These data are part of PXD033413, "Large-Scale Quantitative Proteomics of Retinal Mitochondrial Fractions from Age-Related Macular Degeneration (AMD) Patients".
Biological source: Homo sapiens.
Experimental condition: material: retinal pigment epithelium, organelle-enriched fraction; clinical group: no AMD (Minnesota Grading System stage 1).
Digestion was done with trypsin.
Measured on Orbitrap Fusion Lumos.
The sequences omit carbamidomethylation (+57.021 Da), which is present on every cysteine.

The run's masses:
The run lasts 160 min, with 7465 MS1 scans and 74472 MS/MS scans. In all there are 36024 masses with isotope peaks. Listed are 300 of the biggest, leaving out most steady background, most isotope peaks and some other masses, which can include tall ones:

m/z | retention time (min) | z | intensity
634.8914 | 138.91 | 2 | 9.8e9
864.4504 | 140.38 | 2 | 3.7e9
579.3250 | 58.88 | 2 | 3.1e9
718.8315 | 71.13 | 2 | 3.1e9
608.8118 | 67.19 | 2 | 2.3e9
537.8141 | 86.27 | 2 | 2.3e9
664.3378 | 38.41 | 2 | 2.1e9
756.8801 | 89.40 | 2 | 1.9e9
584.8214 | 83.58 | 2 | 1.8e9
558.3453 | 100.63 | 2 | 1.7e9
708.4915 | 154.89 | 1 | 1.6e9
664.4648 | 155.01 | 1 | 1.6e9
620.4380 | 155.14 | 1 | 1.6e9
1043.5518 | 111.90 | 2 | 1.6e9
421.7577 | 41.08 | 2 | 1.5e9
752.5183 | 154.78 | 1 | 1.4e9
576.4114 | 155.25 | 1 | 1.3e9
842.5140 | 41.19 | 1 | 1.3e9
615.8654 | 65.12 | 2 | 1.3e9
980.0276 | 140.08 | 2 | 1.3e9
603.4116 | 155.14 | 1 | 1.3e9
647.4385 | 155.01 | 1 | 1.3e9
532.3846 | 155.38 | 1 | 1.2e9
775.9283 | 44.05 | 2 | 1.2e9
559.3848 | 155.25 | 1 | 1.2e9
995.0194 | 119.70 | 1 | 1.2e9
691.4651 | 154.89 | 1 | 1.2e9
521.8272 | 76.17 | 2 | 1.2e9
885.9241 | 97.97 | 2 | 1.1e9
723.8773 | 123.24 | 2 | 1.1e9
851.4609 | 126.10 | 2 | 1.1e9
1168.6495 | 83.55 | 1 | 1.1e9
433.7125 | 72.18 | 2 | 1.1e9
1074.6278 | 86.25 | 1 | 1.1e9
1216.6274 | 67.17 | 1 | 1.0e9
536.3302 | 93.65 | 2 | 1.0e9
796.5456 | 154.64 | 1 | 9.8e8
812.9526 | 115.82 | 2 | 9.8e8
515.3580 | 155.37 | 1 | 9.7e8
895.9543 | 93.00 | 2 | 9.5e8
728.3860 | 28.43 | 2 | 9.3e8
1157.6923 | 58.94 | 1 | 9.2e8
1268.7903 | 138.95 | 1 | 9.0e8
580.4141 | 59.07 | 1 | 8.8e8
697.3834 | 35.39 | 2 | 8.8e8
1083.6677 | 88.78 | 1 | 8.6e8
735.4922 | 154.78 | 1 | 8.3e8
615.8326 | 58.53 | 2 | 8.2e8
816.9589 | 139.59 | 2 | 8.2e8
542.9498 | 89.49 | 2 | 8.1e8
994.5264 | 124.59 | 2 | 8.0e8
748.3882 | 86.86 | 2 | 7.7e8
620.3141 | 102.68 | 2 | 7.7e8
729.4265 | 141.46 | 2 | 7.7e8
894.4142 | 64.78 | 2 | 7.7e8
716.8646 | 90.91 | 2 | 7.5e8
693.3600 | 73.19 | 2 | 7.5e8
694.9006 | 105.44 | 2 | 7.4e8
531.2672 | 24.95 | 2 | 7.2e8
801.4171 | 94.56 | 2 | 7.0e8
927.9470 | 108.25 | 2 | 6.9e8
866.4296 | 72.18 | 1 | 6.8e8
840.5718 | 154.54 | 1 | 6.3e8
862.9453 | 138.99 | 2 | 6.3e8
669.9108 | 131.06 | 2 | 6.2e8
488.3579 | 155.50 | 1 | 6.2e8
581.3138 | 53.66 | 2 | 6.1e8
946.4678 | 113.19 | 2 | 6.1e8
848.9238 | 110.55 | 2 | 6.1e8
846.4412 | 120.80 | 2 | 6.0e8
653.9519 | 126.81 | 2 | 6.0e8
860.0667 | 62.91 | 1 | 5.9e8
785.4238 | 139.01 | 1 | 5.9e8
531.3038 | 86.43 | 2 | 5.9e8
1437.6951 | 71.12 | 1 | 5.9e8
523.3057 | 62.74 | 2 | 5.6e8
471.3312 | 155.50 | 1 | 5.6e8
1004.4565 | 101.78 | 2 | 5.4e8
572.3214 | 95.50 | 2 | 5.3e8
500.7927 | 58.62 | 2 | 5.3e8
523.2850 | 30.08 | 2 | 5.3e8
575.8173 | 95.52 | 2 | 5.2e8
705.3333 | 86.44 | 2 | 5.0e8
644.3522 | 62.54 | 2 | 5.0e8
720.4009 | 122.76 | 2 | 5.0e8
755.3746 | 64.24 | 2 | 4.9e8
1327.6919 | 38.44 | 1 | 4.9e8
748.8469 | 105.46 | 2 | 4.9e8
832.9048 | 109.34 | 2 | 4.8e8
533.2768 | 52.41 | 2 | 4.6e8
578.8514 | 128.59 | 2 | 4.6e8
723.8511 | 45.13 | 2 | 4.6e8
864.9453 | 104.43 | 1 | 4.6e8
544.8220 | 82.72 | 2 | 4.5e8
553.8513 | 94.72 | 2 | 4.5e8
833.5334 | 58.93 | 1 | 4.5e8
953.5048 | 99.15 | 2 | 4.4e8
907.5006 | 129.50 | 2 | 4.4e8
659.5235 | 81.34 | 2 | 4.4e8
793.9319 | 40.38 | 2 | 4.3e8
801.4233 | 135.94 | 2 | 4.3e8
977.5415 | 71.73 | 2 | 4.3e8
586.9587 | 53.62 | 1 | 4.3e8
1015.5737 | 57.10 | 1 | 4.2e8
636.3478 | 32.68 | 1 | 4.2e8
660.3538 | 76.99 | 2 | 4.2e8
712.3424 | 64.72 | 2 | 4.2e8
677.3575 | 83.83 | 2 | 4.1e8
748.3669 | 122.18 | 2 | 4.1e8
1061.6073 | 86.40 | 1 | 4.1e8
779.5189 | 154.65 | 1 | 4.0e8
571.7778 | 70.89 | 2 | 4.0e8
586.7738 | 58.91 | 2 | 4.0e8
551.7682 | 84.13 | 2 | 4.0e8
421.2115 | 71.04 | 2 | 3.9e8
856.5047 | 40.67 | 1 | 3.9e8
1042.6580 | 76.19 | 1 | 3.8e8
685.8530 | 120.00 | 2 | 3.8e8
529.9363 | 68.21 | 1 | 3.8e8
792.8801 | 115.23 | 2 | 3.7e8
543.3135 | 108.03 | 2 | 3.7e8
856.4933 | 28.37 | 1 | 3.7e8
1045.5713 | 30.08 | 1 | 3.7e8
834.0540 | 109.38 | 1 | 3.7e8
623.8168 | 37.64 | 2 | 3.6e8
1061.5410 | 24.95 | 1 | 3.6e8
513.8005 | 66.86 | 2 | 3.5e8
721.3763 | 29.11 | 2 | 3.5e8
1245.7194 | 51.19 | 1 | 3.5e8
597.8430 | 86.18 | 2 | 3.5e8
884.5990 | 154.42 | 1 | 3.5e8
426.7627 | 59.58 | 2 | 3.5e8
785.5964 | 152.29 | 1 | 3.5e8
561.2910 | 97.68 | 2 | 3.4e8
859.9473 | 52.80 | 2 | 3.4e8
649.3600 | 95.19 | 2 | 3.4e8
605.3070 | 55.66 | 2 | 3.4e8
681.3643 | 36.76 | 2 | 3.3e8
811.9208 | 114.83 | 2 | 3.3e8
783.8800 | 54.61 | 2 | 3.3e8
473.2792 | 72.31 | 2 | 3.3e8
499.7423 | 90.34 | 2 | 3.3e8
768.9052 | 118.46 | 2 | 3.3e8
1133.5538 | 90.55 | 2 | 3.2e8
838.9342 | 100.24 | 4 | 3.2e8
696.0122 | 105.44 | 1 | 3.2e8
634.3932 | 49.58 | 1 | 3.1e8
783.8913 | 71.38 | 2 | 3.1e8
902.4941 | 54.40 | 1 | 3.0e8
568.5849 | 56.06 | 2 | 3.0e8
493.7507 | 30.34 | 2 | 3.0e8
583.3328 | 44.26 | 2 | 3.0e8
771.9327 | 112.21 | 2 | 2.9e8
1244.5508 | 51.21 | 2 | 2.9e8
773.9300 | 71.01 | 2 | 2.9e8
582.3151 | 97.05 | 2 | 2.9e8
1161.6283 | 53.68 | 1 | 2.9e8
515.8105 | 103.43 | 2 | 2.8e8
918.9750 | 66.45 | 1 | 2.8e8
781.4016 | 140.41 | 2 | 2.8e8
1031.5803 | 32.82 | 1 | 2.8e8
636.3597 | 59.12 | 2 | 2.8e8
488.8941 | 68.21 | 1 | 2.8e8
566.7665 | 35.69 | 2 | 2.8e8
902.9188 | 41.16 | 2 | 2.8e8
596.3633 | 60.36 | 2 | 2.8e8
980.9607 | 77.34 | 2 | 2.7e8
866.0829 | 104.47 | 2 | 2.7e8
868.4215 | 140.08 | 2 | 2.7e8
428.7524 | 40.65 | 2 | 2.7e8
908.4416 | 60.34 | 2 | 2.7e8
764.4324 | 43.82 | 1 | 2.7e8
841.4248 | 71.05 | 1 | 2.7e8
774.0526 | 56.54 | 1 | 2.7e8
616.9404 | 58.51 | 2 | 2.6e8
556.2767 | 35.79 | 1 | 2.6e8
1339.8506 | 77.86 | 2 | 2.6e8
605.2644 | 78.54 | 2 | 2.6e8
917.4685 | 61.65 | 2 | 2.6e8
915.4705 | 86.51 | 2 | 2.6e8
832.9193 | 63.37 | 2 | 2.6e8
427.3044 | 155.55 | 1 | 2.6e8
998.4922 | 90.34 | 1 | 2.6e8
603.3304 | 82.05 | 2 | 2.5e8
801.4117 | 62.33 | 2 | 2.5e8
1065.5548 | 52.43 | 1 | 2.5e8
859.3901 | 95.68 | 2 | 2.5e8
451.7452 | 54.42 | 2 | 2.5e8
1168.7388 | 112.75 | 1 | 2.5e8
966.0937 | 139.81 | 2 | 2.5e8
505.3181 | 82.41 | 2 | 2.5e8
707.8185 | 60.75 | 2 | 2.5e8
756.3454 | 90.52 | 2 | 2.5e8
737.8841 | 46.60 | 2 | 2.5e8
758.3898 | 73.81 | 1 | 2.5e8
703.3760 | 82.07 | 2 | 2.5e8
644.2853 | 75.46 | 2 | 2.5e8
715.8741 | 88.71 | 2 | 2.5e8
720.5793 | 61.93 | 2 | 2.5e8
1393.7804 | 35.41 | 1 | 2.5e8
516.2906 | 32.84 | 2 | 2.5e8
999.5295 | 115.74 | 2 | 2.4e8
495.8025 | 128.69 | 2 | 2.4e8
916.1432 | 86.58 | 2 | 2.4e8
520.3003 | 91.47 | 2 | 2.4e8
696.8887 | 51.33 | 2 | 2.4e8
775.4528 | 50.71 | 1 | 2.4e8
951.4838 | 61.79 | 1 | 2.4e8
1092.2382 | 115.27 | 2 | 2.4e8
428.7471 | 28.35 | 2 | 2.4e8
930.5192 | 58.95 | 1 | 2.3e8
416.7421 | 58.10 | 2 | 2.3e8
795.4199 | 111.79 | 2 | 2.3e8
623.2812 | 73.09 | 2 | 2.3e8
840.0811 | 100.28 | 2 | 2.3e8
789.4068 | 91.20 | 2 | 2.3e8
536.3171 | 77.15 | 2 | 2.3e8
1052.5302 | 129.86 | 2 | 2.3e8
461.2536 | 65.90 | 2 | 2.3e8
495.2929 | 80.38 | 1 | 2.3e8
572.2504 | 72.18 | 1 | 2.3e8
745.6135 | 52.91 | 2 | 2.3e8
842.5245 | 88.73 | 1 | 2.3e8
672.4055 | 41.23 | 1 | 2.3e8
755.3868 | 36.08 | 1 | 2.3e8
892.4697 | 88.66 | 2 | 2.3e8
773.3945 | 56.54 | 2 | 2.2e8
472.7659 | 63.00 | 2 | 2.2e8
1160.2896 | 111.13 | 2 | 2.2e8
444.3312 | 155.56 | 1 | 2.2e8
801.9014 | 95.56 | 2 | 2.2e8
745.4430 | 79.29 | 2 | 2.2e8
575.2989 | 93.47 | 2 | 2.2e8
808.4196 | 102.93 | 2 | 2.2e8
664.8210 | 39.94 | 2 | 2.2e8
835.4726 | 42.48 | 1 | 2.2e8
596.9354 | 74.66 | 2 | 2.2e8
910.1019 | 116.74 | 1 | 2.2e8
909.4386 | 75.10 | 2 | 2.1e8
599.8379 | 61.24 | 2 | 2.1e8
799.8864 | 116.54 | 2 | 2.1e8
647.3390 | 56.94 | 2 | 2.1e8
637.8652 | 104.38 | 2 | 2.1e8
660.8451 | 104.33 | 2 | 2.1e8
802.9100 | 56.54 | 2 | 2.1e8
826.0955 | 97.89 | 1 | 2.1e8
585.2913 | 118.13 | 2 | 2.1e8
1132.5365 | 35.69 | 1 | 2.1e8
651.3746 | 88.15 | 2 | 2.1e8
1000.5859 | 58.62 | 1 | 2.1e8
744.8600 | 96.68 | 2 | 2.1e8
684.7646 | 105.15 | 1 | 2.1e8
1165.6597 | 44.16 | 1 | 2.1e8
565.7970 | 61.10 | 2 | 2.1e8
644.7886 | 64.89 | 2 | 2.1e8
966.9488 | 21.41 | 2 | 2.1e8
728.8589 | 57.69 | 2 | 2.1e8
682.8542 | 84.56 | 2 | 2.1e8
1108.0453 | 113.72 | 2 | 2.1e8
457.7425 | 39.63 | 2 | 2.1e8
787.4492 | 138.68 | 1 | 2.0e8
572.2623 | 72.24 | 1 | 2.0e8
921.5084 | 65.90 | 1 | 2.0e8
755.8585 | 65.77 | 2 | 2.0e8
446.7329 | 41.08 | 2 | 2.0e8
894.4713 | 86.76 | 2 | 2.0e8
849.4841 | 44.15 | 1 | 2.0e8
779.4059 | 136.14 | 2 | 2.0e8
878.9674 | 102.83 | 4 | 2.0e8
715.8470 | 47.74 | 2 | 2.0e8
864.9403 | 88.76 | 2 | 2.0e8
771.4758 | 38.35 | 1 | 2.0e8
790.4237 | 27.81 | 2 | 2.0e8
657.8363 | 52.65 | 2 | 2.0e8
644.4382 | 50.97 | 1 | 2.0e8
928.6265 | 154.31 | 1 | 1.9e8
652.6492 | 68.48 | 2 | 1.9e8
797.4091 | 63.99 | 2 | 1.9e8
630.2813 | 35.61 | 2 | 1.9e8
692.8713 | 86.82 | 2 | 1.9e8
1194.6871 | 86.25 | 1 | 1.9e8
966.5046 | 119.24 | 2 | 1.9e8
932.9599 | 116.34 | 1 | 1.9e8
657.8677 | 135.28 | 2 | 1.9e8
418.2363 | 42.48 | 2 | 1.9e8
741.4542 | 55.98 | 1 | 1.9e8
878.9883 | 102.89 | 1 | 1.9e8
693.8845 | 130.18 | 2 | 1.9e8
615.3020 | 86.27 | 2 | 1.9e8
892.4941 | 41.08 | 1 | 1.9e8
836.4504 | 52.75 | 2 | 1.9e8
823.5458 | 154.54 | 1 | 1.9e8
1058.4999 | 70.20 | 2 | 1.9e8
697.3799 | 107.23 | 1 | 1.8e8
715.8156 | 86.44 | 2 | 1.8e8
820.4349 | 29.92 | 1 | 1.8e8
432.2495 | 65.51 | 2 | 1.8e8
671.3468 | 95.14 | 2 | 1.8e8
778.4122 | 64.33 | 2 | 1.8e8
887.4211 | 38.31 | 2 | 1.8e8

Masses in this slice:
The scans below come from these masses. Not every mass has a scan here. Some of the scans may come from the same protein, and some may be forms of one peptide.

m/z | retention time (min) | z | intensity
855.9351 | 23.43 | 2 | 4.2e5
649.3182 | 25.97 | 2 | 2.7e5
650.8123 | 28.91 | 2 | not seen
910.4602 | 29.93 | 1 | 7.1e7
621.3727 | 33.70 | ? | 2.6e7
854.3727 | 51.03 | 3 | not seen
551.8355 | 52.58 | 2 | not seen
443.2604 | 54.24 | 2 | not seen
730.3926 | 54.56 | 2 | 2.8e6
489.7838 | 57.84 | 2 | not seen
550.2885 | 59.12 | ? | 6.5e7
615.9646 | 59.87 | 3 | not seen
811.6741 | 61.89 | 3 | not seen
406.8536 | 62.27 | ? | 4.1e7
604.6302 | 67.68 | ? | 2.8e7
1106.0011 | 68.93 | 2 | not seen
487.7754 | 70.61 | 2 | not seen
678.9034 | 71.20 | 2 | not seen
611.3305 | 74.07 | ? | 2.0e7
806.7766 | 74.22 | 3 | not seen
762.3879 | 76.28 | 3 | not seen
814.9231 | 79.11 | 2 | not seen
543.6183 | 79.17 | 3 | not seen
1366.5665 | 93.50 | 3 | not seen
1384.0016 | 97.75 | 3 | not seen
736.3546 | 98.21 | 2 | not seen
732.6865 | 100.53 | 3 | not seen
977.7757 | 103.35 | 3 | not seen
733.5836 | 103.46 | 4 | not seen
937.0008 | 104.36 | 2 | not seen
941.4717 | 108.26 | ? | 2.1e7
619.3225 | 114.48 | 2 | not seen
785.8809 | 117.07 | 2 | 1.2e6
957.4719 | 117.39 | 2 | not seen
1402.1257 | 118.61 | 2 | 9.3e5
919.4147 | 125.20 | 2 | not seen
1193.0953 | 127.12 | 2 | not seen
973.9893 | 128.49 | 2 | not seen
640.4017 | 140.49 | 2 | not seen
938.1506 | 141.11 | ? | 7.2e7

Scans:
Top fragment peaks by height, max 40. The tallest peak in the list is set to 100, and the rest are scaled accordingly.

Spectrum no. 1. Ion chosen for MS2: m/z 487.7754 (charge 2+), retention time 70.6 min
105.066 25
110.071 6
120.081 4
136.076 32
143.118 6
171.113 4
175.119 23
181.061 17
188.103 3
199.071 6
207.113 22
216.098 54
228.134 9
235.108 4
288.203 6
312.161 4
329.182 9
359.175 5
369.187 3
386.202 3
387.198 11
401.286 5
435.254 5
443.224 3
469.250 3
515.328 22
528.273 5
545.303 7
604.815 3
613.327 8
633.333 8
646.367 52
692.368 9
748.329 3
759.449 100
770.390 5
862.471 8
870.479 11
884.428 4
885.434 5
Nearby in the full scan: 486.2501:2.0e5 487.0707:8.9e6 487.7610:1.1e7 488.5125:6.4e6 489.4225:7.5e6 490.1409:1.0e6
Assignments:
175.119: y1
288.203: y2
401.286: y3
515.328: y4
646.367: y5
759.449: y6
216.098: b2
329.182: b3
870.479: y7-NH3
199.071: b2-NH3
188.103: a2
228.134: int(NL)
359.175: int(LMN)
Match: SQLMNLIR (0.99)

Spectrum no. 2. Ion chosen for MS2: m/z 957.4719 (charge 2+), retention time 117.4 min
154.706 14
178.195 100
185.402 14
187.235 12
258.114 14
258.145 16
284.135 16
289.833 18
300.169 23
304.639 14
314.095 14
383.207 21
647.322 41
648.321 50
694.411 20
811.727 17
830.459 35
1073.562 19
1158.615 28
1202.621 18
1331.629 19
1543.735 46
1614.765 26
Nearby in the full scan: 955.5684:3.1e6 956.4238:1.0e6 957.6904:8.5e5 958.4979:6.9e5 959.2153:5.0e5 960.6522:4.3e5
Assignments:
830.459: y6
1073.562: y9
1202.621: y10
1543.735: y13
1614.765: y14
300.169: b2
Match: LWAPDEESGVWLEQVR (0.90)

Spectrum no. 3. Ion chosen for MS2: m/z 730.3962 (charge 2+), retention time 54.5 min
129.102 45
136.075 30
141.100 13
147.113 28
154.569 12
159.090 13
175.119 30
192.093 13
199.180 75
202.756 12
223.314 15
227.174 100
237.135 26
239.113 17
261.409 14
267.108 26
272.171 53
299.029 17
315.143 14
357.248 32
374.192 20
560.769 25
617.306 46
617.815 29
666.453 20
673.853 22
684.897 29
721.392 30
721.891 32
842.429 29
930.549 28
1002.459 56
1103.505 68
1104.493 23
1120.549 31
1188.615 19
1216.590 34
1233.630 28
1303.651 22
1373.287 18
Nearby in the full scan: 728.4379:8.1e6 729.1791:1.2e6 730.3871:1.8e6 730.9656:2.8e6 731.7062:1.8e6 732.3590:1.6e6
Assignments:
175.119: y1
272.171: y2
1120.549: y9
560.769: y9++
1233.630: y10
617.306: y10++
673.853: y11++
227.174: b2
1188.615: b10
842.429: y7-NH3
1002.459: y8-NH3
1103.505: y9-NH3
1216.590: y10-NH3
199.180: a2
721.392: p-H2O++
721.891: p-NH3++
Match: LLLTCCSALRPR (0.90)

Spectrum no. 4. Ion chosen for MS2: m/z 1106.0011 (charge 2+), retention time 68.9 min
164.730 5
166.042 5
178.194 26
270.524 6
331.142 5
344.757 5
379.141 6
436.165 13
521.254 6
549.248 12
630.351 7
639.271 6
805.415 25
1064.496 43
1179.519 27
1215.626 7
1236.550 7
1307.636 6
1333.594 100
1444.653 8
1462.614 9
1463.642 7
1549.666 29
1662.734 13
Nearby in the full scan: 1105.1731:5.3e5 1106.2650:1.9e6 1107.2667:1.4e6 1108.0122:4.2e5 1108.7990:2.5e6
Assignments: -
Match: unknown

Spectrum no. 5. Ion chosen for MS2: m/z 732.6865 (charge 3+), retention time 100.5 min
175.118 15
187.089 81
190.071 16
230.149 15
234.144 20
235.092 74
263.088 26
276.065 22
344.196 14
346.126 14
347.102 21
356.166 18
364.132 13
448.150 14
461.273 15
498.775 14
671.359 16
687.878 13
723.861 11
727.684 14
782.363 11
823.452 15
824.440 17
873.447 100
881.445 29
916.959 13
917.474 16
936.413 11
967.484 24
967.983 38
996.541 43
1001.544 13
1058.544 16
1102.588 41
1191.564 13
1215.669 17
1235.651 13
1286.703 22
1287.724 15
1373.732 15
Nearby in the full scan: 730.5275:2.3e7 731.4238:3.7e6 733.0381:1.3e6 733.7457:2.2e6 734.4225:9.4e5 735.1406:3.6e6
Assignments:
234.144: y2
461.273: y4
873.447: y7
1001.544: y8
1102.588: y9
1215.669: y10
1286.703: y11
1373.732: y12
881.445: y15++
916.959: y16++
967.484: y17++
263.088: b2
364.132: b3
344.196: y3-H2O
346.126: b3-H2O
235.092: a2
230.149: int(TK)
276.065: int(CD)
347.102: int(ACD)
448.150: int(TACD)
967.983: y17++ iso1
Match: MMTACDLSAITKPWEVQSK (0.99)

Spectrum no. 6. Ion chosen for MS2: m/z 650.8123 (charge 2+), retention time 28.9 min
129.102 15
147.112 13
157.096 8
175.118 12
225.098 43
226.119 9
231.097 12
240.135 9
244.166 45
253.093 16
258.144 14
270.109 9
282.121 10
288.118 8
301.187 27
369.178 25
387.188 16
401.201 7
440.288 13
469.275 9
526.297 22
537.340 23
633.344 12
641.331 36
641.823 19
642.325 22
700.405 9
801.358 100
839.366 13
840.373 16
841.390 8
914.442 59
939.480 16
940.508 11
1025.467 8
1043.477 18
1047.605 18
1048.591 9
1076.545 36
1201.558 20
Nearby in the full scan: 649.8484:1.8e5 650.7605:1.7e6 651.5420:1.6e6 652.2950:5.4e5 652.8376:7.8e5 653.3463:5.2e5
Assignments:
147.112: y1
244.166: y2
469.275: y5
526.297: y6
641.331: y7
801.358: y8
914.442: y9
1043.477: y10
1201.558: y12
157.096: b2
258.144: b3
387.188: b4
1025.467: y10-H2O
240.135: b3-H2O
369.178: b4-H2O
129.102: a2
226.119: int(GPA)
231.097: int(TE)
270.109: int(GTE-H2O)
288.118: int(GTE)
401.201: int(GTEI)
Match: VGTEICN[+0.9840]GGPAPK (0.99)

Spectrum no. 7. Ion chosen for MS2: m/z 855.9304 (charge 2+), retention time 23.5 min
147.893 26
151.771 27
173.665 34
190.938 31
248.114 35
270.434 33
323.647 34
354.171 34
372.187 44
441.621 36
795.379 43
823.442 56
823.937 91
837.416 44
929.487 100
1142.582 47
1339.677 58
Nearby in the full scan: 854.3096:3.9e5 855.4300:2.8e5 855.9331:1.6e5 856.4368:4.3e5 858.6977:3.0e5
Assignments:
929.487: y8
1339.677: y12
372.187: b3
354.171: b3-H2O
Match: DKQPNAQPQYLHGSK (0.60)

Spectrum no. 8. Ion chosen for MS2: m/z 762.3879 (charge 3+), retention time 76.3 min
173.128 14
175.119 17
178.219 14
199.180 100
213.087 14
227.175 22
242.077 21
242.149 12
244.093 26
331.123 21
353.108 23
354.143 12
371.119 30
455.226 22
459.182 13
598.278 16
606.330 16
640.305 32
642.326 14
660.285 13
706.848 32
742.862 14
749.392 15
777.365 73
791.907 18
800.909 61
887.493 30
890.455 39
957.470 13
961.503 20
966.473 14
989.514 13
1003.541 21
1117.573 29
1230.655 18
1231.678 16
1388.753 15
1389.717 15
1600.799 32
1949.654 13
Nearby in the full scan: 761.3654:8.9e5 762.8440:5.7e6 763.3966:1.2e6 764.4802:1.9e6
Assignments:
455.226: y4
640.305: y6
777.365: y7
890.455: y8
1003.541: y9
1117.573: y10
1230.655: y11
1388.753: y13
1600.799: y15
800.909: y15++
227.175: b2
791.907: y15-H2O++
957.470: y19-NH3++
199.180: a2
213.087: int(PD)
242.149: int(LQ)
244.093: int(QD)
331.123: int(QDS)
Match: LLQDSGAPDGTLNIIHGQHEAV (0.90)

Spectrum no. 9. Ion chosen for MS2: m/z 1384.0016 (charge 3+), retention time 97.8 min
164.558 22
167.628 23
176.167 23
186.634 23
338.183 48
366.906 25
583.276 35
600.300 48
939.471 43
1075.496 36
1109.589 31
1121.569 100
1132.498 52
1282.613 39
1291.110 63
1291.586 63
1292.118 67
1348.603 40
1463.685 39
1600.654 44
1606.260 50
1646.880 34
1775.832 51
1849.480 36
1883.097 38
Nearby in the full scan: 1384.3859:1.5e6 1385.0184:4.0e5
Assignments:
338.183: y2
1075.496: y9
1132.498: y10
1348.603: y12
1600.654: y14
1291.586: y23++
1606.260: y30++
1775.832: y33++
600.300: b5
939.471: b8
1109.589: b10
583.276: b5-NH3
Match: VKEENPEIAVSASTIPEQIQSLSVHDSQ[+0.9840]GPPNANEDYR (0.45)

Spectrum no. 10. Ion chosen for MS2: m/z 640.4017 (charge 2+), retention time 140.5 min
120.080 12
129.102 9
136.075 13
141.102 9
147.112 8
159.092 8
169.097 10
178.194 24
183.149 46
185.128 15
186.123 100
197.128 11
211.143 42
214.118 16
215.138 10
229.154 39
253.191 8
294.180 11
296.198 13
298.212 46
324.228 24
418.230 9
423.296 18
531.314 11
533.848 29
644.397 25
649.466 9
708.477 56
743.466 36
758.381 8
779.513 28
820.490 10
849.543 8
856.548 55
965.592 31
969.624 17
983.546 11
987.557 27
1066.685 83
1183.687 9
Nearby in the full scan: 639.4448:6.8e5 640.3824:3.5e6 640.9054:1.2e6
Assignments:
147.112: y1
418.230: y4
531.314: y5
644.397: y6
743.466: y7
856.548: y8
969.624: y9
1066.685: y10
533.848: y10++
214.118: b2
129.102: y1-H2O
186.123: a2
183.149: int(PL-CO)
197.128: int(VP)
211.143: int(PL)
324.228: int(PLL)
423.296: int(VPLL)
649.466: int(PLLVLI)
Match: NVPLLVLIEAAK (0.99)

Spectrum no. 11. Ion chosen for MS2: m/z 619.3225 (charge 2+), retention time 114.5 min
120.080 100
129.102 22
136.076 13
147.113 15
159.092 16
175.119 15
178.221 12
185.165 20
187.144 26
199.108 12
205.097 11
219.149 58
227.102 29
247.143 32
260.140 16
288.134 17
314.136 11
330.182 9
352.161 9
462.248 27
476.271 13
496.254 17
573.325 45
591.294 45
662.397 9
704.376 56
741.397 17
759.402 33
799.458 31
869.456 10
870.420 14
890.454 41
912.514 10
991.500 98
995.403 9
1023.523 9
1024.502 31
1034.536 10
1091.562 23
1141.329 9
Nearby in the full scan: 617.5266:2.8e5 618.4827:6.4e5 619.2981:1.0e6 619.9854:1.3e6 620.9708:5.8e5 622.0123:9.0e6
Assignments:
175.119: y1
462.248: y4
591.294: y5
704.376: y6
890.454: y7
991.500: y8
496.254: y8++
247.143: b2
330.182: b3-H2O
219.149: a2
260.140: int(TW-CO)
288.134: int(TW)
120.080: immonium F
159.092: immonium W
Match: FVTWIEGVMR (0.99)

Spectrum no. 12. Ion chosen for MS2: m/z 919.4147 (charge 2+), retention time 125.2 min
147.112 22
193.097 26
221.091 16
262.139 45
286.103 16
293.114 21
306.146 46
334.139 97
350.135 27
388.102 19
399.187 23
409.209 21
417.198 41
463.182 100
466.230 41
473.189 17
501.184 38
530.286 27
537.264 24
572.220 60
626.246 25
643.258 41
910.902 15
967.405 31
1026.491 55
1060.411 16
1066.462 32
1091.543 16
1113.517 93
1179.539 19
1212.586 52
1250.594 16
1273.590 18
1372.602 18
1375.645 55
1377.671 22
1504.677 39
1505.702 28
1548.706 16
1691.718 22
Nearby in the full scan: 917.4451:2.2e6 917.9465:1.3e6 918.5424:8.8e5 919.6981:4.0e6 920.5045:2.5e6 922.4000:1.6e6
Assignments: -
Match: unidentified

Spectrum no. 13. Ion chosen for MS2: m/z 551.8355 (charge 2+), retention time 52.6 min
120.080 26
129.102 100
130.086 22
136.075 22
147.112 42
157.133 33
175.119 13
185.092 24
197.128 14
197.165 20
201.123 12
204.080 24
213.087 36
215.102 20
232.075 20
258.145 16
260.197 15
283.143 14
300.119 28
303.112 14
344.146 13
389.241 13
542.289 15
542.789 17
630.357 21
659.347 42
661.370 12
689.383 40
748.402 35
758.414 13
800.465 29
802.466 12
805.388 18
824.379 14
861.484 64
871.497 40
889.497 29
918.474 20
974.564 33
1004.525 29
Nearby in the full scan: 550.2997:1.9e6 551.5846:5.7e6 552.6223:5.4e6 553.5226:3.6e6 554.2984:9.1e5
Assignments:
147.112: y1
661.370: y5
748.402: y6
861.484: y7
974.564: y8
129.102: y1-H2O
130.086: y1-NH3
258.145: y2-NH3
Match: KLLSLCLQK (0.99)

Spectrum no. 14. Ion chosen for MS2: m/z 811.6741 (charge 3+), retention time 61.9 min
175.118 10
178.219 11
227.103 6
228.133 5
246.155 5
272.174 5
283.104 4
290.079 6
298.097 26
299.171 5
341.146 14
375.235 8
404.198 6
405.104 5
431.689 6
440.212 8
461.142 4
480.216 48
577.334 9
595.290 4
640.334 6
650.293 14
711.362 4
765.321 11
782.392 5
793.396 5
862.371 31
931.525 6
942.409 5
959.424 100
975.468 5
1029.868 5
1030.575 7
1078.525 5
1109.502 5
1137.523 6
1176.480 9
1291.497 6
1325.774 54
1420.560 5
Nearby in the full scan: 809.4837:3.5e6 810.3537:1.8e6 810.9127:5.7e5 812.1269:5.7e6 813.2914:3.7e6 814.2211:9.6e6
Assignments:
175.118: y1
375.235: y3
650.293: y5
765.321: y6
862.371: y7
431.689: y7++
959.424: y8
480.216: y8++
1176.480: y10
1291.497: y11
1420.560: y12
640.334: b6
711.362: b7
782.392: b8
942.409: y8-NH3
227.103: int(PE)
290.079: int(CE)
341.146: int(PEN)
405.104: int(CED)
440.212: int(PENV)
Match: LSPENVAAACEDGCPPDCDSLR (0.99)

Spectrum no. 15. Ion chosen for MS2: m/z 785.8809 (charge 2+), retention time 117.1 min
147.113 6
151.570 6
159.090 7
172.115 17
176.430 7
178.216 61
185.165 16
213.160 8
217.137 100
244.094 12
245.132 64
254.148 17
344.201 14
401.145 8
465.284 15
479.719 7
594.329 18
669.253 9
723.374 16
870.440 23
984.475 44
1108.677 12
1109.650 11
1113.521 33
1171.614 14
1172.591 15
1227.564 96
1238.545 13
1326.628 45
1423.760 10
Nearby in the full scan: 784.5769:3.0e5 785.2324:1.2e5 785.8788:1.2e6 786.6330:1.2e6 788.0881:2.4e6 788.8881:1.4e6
Assignments:
465.284: y3
594.329: y4
723.374: y5
870.440: y6
984.475: y7
1113.521: y8
1227.564: y9
1326.628: y10
245.132: b2
344.201: b3
217.137: a2
185.165: int(LV-CO)
213.160: int(LV)
244.094: int(NE)
Match: MLVNENFEEYLR[+14.0157] (0.75) / MLVNENFEE[+14.0157]YLR (0.10)
The fragments leave the site open.

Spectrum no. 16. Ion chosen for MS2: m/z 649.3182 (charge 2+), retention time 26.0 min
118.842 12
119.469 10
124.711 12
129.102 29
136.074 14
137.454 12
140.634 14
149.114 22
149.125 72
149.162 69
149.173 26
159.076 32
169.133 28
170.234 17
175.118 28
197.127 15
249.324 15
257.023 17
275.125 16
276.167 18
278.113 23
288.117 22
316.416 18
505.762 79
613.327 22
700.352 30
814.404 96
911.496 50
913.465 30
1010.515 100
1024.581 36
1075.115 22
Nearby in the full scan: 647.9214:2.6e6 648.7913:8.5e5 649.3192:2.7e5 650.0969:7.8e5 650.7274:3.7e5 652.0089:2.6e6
Assignments:
175.118: y1
613.327: y5
700.352: y6
814.404: y7
913.465: y8
1010.515: y9
505.762: y9++
159.076: b2
288.117: b3
169.133: int(PV-CO)
197.127: int(PV)
Match: TGEPVNSGHMIR (0.99)

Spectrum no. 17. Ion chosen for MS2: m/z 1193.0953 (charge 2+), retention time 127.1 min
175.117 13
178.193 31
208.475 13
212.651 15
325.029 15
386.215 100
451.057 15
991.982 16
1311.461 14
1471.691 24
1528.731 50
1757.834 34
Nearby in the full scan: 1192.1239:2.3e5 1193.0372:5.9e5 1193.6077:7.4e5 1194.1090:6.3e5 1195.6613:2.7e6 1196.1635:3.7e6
Assignments:
175.117: y1
386.215: y3
1471.691: y12
1528.731: y13
1757.834: y15
Match: QATLTLTQGPSCWDDVLIPNR (0.90)

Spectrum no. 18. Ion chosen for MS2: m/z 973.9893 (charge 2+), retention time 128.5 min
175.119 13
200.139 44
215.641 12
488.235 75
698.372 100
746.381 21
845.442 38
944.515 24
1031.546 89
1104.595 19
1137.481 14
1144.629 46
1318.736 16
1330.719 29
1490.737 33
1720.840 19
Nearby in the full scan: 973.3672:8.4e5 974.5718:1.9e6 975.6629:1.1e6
Assignments:
175.119: y1
746.381: y6
845.442: y7
944.515: y8
1031.546: y9
1144.629: y10
1330.719: y11
1490.737: y12
200.139: a2
Match: NITQCWLSVVQEQVSR (0.99)

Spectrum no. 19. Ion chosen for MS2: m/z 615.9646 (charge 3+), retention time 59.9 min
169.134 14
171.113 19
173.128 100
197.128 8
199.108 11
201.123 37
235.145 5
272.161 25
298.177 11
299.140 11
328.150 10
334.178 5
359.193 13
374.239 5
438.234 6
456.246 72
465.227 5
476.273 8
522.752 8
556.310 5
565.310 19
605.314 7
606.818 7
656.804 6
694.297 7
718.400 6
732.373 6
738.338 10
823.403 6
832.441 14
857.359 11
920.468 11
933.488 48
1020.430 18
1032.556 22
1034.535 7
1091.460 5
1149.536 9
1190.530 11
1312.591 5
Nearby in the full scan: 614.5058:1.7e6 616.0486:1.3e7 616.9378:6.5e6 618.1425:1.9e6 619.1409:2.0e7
Assignments:
359.193: y3
456.246: y4
920.468: y8
1149.536: y10
1312.591: y11
656.804: y11++
738.338: y12++
201.123: b2
272.161: b3
438.234: y4-H2O
173.128: a2
169.134: int(VP-CO)
171.113: int(AV)
197.128: int(VP)
334.178: int(AVY)
465.227: int(PHMV)
Match: SIAVYYDNPHMVPPDK (0.99)

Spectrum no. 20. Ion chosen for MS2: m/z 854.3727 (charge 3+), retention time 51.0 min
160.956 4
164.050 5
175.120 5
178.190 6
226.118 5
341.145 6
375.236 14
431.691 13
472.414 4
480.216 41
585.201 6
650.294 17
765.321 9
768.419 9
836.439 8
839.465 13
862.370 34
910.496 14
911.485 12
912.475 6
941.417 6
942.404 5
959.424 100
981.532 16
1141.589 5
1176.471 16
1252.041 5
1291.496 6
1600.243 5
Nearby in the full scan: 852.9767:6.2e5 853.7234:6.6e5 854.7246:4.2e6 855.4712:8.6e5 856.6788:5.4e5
Compared with scan 14, this peptide measures about 128.10 Da heavier. Shared peaks include scan 14's y5, y6, y7, y7++, y8, y8++, y10 and y11. Moved by the same mass: scan 14's b6 to 768.419 (b7 here), b7 to 839.465 (b8 here), b8 to 910.496 (b9 here).
Assignments:
175.120: y1
375.236: y3
650.294: y5
765.321: y6
862.370: y7
431.691: y7++
959.424: y8
480.216: y8++
1176.471: y10
1291.496: y11
768.419: b7
839.465: b8
910.496: b9
981.532: b10
1141.589: b11
941.417: y8-H2O
942.404: y8-NH3
341.145: int(PEN)
585.201: int(PPDCD)
Match: KLSPENVAAACEDGCPPDCDSLR (0.99)

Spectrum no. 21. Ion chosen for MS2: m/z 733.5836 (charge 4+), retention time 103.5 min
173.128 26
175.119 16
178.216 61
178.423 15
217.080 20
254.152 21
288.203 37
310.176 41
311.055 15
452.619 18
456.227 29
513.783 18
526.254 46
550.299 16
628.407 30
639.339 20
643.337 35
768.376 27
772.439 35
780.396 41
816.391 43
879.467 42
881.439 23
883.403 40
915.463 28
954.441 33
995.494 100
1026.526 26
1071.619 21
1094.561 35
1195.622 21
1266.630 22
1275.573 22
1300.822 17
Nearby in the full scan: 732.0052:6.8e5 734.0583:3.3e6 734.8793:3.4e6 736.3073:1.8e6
Assignments:
310.176: y2
526.254: y4
639.339: y5
768.376: y6
883.403: y7
954.441: y8
816.391: b7
915.463: b8
1275.573: b11
456.227: b4-NH3
Match: KMVNVEDVAECPHFSSFADELTDYK (0.90)

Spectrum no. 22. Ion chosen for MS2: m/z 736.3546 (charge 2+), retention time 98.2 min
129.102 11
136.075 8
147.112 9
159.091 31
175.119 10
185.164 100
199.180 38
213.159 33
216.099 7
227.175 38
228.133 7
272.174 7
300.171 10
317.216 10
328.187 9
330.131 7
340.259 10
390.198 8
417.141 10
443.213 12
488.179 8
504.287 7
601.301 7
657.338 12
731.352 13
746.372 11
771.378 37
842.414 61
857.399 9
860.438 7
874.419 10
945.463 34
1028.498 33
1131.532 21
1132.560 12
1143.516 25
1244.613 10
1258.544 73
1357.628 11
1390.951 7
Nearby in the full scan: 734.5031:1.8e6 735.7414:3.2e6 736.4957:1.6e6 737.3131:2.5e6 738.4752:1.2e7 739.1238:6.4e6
Assignments: -
Match: unknown

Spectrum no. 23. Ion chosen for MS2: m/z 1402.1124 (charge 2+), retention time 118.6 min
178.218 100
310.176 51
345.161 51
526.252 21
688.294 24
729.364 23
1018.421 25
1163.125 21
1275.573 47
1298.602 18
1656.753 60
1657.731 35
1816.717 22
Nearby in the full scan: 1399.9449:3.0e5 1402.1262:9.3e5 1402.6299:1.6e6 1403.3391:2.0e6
Against scan 21, this peptide measures about 128.10 Da lighter. Recurring here: scan 21's y2 and y4. Moved by the same mass: that scan's b7 to 688.294 (b6 here).
Assignments:
310.176: y2
526.252: y4
1275.573: y11
1656.753: y14
345.161: b3
688.294: b6
1018.421: b18++
Match: MVNVEDVAECPHFSSFADELTDYK (0.90)

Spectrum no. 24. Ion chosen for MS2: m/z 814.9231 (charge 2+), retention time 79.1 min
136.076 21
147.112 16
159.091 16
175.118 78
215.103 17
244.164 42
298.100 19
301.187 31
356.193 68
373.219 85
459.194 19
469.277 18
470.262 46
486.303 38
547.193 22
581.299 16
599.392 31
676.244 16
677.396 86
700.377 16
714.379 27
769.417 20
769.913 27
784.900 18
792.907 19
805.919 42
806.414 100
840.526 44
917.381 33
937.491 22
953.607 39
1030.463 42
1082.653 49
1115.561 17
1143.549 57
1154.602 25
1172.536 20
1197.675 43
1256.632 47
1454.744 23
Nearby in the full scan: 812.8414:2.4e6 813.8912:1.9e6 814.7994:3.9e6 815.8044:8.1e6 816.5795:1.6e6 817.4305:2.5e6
Assignments:
175.118: y1
373.219: y3
486.303: y4
599.392: y5
840.526: y7
953.607: y8
1082.653: y9
1197.675: y10
677.396: y11++
547.193: b4
676.244: b5
917.381: b7
459.194: b7++
1030.463: b8
1143.549: b9
1256.632: b10
1454.744: b12
356.193: y3-NH3
469.277: y4-NH3
805.919: p-H2O++
806.414: p-NH3++
Match: CDRDEIQLILPTR (0.99)

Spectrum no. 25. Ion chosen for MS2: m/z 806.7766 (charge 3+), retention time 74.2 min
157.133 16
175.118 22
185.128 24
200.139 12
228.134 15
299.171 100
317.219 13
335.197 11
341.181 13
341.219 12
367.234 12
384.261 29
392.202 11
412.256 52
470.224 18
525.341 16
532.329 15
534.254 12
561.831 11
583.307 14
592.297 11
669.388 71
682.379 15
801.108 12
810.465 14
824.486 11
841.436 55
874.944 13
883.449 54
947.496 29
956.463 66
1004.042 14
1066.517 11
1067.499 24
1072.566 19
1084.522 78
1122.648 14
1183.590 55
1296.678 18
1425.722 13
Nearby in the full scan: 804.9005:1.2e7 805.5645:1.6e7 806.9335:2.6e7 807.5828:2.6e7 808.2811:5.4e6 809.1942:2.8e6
Assignments:
175.118: y1
532.329: y4
669.388: y5
335.197: y5++
841.436: y7
956.463: y8
1084.522: y9
1183.590: y10
592.297: y10++
1296.678: y11
1425.722: y12
883.449: y15++
947.496: y16++
1004.042: y17++
185.128: b2
299.171: b3
412.256: b4
525.341: b5
1122.648: b10
561.831: b10++
384.261: y3-NH3
470.224: y8-NH3++
1066.517: y9-H2O
1067.499: y9-NH3
534.254: y9-NH3++
874.944: y15-NH3++
367.234: b7-NH3++
157.133: a2
801.108: p-NH3+++
200.139: int(NL-CO)
228.134: int(NL)
341.181: int(KPD)
341.219: int(NLL)
583.307: int(PDKEI)
682.379: int(PDKEIV)
Match: IANLLKPDKEIVQDGDHMIIR (0.99)

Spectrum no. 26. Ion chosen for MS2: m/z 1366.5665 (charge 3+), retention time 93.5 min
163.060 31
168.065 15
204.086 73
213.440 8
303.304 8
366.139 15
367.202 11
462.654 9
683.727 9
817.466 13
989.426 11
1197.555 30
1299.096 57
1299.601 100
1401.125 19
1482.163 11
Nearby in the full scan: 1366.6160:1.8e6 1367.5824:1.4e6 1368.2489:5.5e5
Assignments: -
Match: unidentified

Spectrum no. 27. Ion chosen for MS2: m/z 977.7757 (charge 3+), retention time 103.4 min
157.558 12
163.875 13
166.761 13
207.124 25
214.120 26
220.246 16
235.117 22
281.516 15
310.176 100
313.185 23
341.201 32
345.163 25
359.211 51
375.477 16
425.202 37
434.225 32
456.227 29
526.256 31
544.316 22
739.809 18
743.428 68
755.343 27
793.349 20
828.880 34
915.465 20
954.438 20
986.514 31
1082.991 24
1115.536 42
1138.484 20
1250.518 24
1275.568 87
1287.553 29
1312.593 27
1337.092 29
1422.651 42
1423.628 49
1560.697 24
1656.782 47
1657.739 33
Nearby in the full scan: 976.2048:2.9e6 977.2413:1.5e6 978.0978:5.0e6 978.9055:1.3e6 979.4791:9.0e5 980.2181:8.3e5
Same neutral mass as scan 21, at another charge and at about the same time. Shared peaks include scan 21's b8, b11, y2, y4 and y8.
Assignments:
310.176: y2
425.202: y3
526.256: y4
954.438: y8
1422.651: y12
359.211: b3
915.465: b8
1115.536: b10
1275.568: b11
755.343: b13++
828.880: b14++
341.201: b3-H2O
456.227: b4-NH3
1138.484: b20-NH3++
207.124: int(PH-CO)
214.120: int(VN)
235.117: int(PH)
313.185: int(VNV)
Match: KMVNVEDVAECPHFSSFADELTDYK (0.90)

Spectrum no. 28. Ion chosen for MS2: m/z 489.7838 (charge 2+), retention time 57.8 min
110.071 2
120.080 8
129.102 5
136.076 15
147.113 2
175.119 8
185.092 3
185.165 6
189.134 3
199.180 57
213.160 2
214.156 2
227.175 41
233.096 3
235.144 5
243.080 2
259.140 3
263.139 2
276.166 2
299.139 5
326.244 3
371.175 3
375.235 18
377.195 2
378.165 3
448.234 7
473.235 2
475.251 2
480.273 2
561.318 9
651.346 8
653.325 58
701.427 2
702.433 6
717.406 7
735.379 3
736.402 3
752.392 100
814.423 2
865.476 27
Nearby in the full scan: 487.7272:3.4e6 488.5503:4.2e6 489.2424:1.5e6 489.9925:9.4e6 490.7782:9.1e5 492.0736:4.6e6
Assignments:
175.119: y1
276.166: y2
375.235: y3
653.325: y5
752.392: y6
865.476: y7
227.175: b2
326.244: b3
259.140: y2-NH3
473.235: y4-NH3
199.180: a2
185.165: int(LV-CO)
213.160: int(LV)
235.144: int(VY-CO)
263.139: int(VY)
378.165: int(VYD)
136.076: immonium Y
Match: ILVYDVTR (0.99)

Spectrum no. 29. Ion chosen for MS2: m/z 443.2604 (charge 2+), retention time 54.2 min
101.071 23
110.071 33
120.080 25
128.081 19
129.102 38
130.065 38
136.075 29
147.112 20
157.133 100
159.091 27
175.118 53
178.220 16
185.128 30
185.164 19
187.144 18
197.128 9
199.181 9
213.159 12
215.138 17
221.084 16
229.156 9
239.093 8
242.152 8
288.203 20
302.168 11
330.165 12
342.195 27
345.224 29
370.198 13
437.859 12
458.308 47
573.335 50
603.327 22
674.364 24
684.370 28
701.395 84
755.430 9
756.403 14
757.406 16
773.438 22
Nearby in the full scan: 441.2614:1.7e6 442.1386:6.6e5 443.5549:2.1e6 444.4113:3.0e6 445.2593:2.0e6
Assignments:
175.118: y1
288.203: y2
345.224: y3
458.308: y4
573.335: y5
701.395: y6
185.128: b2
684.370: y6-NH3
342.195: y6-H2O++
157.133: a2
242.152: int(LQ)
101.071: immonium Q
Match: ALQDLGLR (0.99)

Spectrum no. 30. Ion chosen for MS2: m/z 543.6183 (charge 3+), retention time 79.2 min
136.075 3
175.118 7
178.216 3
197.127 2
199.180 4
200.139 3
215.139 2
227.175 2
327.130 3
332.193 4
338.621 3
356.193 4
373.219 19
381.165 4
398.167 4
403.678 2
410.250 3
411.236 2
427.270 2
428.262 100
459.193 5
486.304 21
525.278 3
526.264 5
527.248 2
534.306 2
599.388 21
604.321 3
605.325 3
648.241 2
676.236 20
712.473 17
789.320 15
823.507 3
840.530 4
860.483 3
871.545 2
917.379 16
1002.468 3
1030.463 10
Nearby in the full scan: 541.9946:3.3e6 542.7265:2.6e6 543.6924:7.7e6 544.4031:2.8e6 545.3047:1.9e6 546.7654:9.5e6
Same neutral mass as scan 24, at another charge and at about the same time. Shared peaks include scan 24's b7, b7++, b8, y1, y3, y4, y5 and y7.
Assignments:
175.118: y1
373.219: y3
486.304: y4
599.388: y5
712.473: y6
840.530: y7
676.236: b5
338.621: b5++
789.320: b6
917.379: b7
459.193: b7++
1030.463: b8
356.193: y3-NH3
823.507: y7-NH3
648.241: a5
1002.468: a8
199.180: int(LI-CO)
227.175: int(LI)
Match: CDRDEIQLILPTR (0.99)

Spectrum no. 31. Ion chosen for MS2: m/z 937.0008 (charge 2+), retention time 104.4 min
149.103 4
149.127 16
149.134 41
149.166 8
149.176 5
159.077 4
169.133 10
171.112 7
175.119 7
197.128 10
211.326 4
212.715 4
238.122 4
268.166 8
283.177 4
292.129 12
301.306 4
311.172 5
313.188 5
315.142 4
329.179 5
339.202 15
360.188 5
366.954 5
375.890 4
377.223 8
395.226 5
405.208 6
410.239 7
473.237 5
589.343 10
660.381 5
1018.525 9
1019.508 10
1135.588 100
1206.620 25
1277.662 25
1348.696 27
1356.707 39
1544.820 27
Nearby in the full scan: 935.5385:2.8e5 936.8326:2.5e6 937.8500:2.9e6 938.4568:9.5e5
Assignments:
175.119: y1
589.343: y5
660.381: y6
1135.588: y11
1206.620: y12
1277.662: y13
1348.696: y14
1544.820: y16
171.112: b2
329.179: b4
311.172: b4-H2O
159.077: int(GT)
169.133: int(PV-CO)
197.128: int(PV)
268.166: int(PVA)
292.129: int(SGF)
313.188: int(VAAA)
339.202: int(PVAA)
410.239: int(PVAAA)
Match: AVGTPVAAAPSSGFAPGFLR (0.90)

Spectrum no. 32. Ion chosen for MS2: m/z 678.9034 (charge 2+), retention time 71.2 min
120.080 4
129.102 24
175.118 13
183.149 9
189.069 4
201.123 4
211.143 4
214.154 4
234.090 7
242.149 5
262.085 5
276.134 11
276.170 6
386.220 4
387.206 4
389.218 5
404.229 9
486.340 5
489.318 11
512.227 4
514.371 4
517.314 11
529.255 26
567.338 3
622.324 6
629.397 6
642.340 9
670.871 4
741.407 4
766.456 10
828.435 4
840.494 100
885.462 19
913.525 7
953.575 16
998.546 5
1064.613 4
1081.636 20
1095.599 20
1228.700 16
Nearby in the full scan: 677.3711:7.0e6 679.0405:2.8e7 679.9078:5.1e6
Assignments:
175.118: y1
486.340: y4
840.494: y7
953.575: y8
1081.636: y9
1228.700: y10
276.170: b2
404.229: b3
517.314: b4
1064.613: y9-NH3
386.220: b3-H2O
387.206: b3-NH3
489.318: a4
183.149: int(IP-CO)
211.143: int(IP)
214.154: int(QI-CO)
242.149: int(QI)
276.134: int(FQ)
389.218: int(FQI)
120.080: immonium F
Match: KFQIPQEVLVR (0.99)

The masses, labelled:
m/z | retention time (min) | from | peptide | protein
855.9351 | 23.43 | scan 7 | DKQPNAQPQYLHGSK (uncertain) | CYFIP1, if the peptide is right
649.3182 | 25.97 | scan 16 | TGEPVNSGHMIR | PLEKHA7
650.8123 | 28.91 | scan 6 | VGTEICN[+0.9840]GGPAPK | PDE6B
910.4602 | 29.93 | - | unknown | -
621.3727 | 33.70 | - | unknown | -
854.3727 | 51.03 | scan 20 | KLSPENVAAACEDGCPPDCDSLR | PDE6B
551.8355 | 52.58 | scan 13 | KLLSLCLQK | STK39
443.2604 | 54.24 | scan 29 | ALQDLGLR | DDAH2
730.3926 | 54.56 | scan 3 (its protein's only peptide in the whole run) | LLLTCCSALRPR | TMEM176A (rests on one peptide)
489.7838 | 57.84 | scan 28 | ILVYDVTR | RAB18
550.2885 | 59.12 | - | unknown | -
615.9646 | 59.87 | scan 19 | SIAVYYDNPHMVPPDK | TEX264
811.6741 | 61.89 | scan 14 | LSPENVAAACEDGCPPDCDSLR | PDE6B
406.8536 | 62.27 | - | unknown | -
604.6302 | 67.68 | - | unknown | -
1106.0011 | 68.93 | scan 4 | unknown | -
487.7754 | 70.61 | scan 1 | SQLMNLIR | IER3IP1
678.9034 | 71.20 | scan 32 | KFQIPQEVLVR | PDE6B
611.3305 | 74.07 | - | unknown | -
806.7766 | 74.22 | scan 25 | IANLLKPDKEIVQDGDHMIIR | RBP1
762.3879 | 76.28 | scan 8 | LLQDSGAPDGTLNIIHGQHEAV | ALDH6A1
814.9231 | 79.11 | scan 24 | CDRDEIQLILPTR | PDE6B
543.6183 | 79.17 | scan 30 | CDRDEIQLILPTR | PDE6B
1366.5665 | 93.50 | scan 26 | unknown | -
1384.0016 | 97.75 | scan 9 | VKEENPEIAVSASTIPEQIQSLSVHDSQ[+0.9840]GPPNANEDYR (only a guess) | STK39, if the peptide is right
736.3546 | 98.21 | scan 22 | unknown | -
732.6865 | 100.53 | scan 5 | MMTACDLSAITKPWEVQSK | PDE6B
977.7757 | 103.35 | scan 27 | KMVNVEDVAECPHFSSFADELTDYK | PDE6B
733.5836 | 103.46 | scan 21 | KMVNVEDVAECPHFSSFADELTDYK | PDE6B
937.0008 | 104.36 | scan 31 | AVGTPVAAAPSSGFAPGFLR | ZFP36L2
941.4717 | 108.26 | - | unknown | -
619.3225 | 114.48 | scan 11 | FVTWIEGVMR | PLG
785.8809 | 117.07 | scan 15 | MLVNENFEEYLR[+14.0157] (site uncertain) | RBP1
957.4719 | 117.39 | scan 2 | LWAPDEESGVWLEQVR | ELP2
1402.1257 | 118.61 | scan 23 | MVNVEDVAECPHFSSFADELTDYK | PDE6B
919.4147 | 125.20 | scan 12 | unknown | -
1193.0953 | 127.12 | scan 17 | QATLTLTQGPSCWDDVLIPNR | PRKN
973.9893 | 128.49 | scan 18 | NITQCWLSVVQEQVSR | CUL9
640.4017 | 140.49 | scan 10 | NVPLLVLIEAAK | CTNNA1 (or a close relative)
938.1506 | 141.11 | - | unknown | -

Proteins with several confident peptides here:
- Scans 5, 6, 14, 20, 21, 23, 24, 27, 30 and 32: 8 peptides of Rod cGMP-specific 3',5'-cyclic phosphodiesterase subunit beta (PDE6B, P35913). These scans cover residues 26-48, 147-171, 458-470, 532-542, 713-731 and 835-847 of its 854 residues.
- Scans 15 and 25: 2 peptides of Retinol-binding protein 1 (RBP1, P09455). These scans cover residues 11-22 and 33-53 of its 135 residues.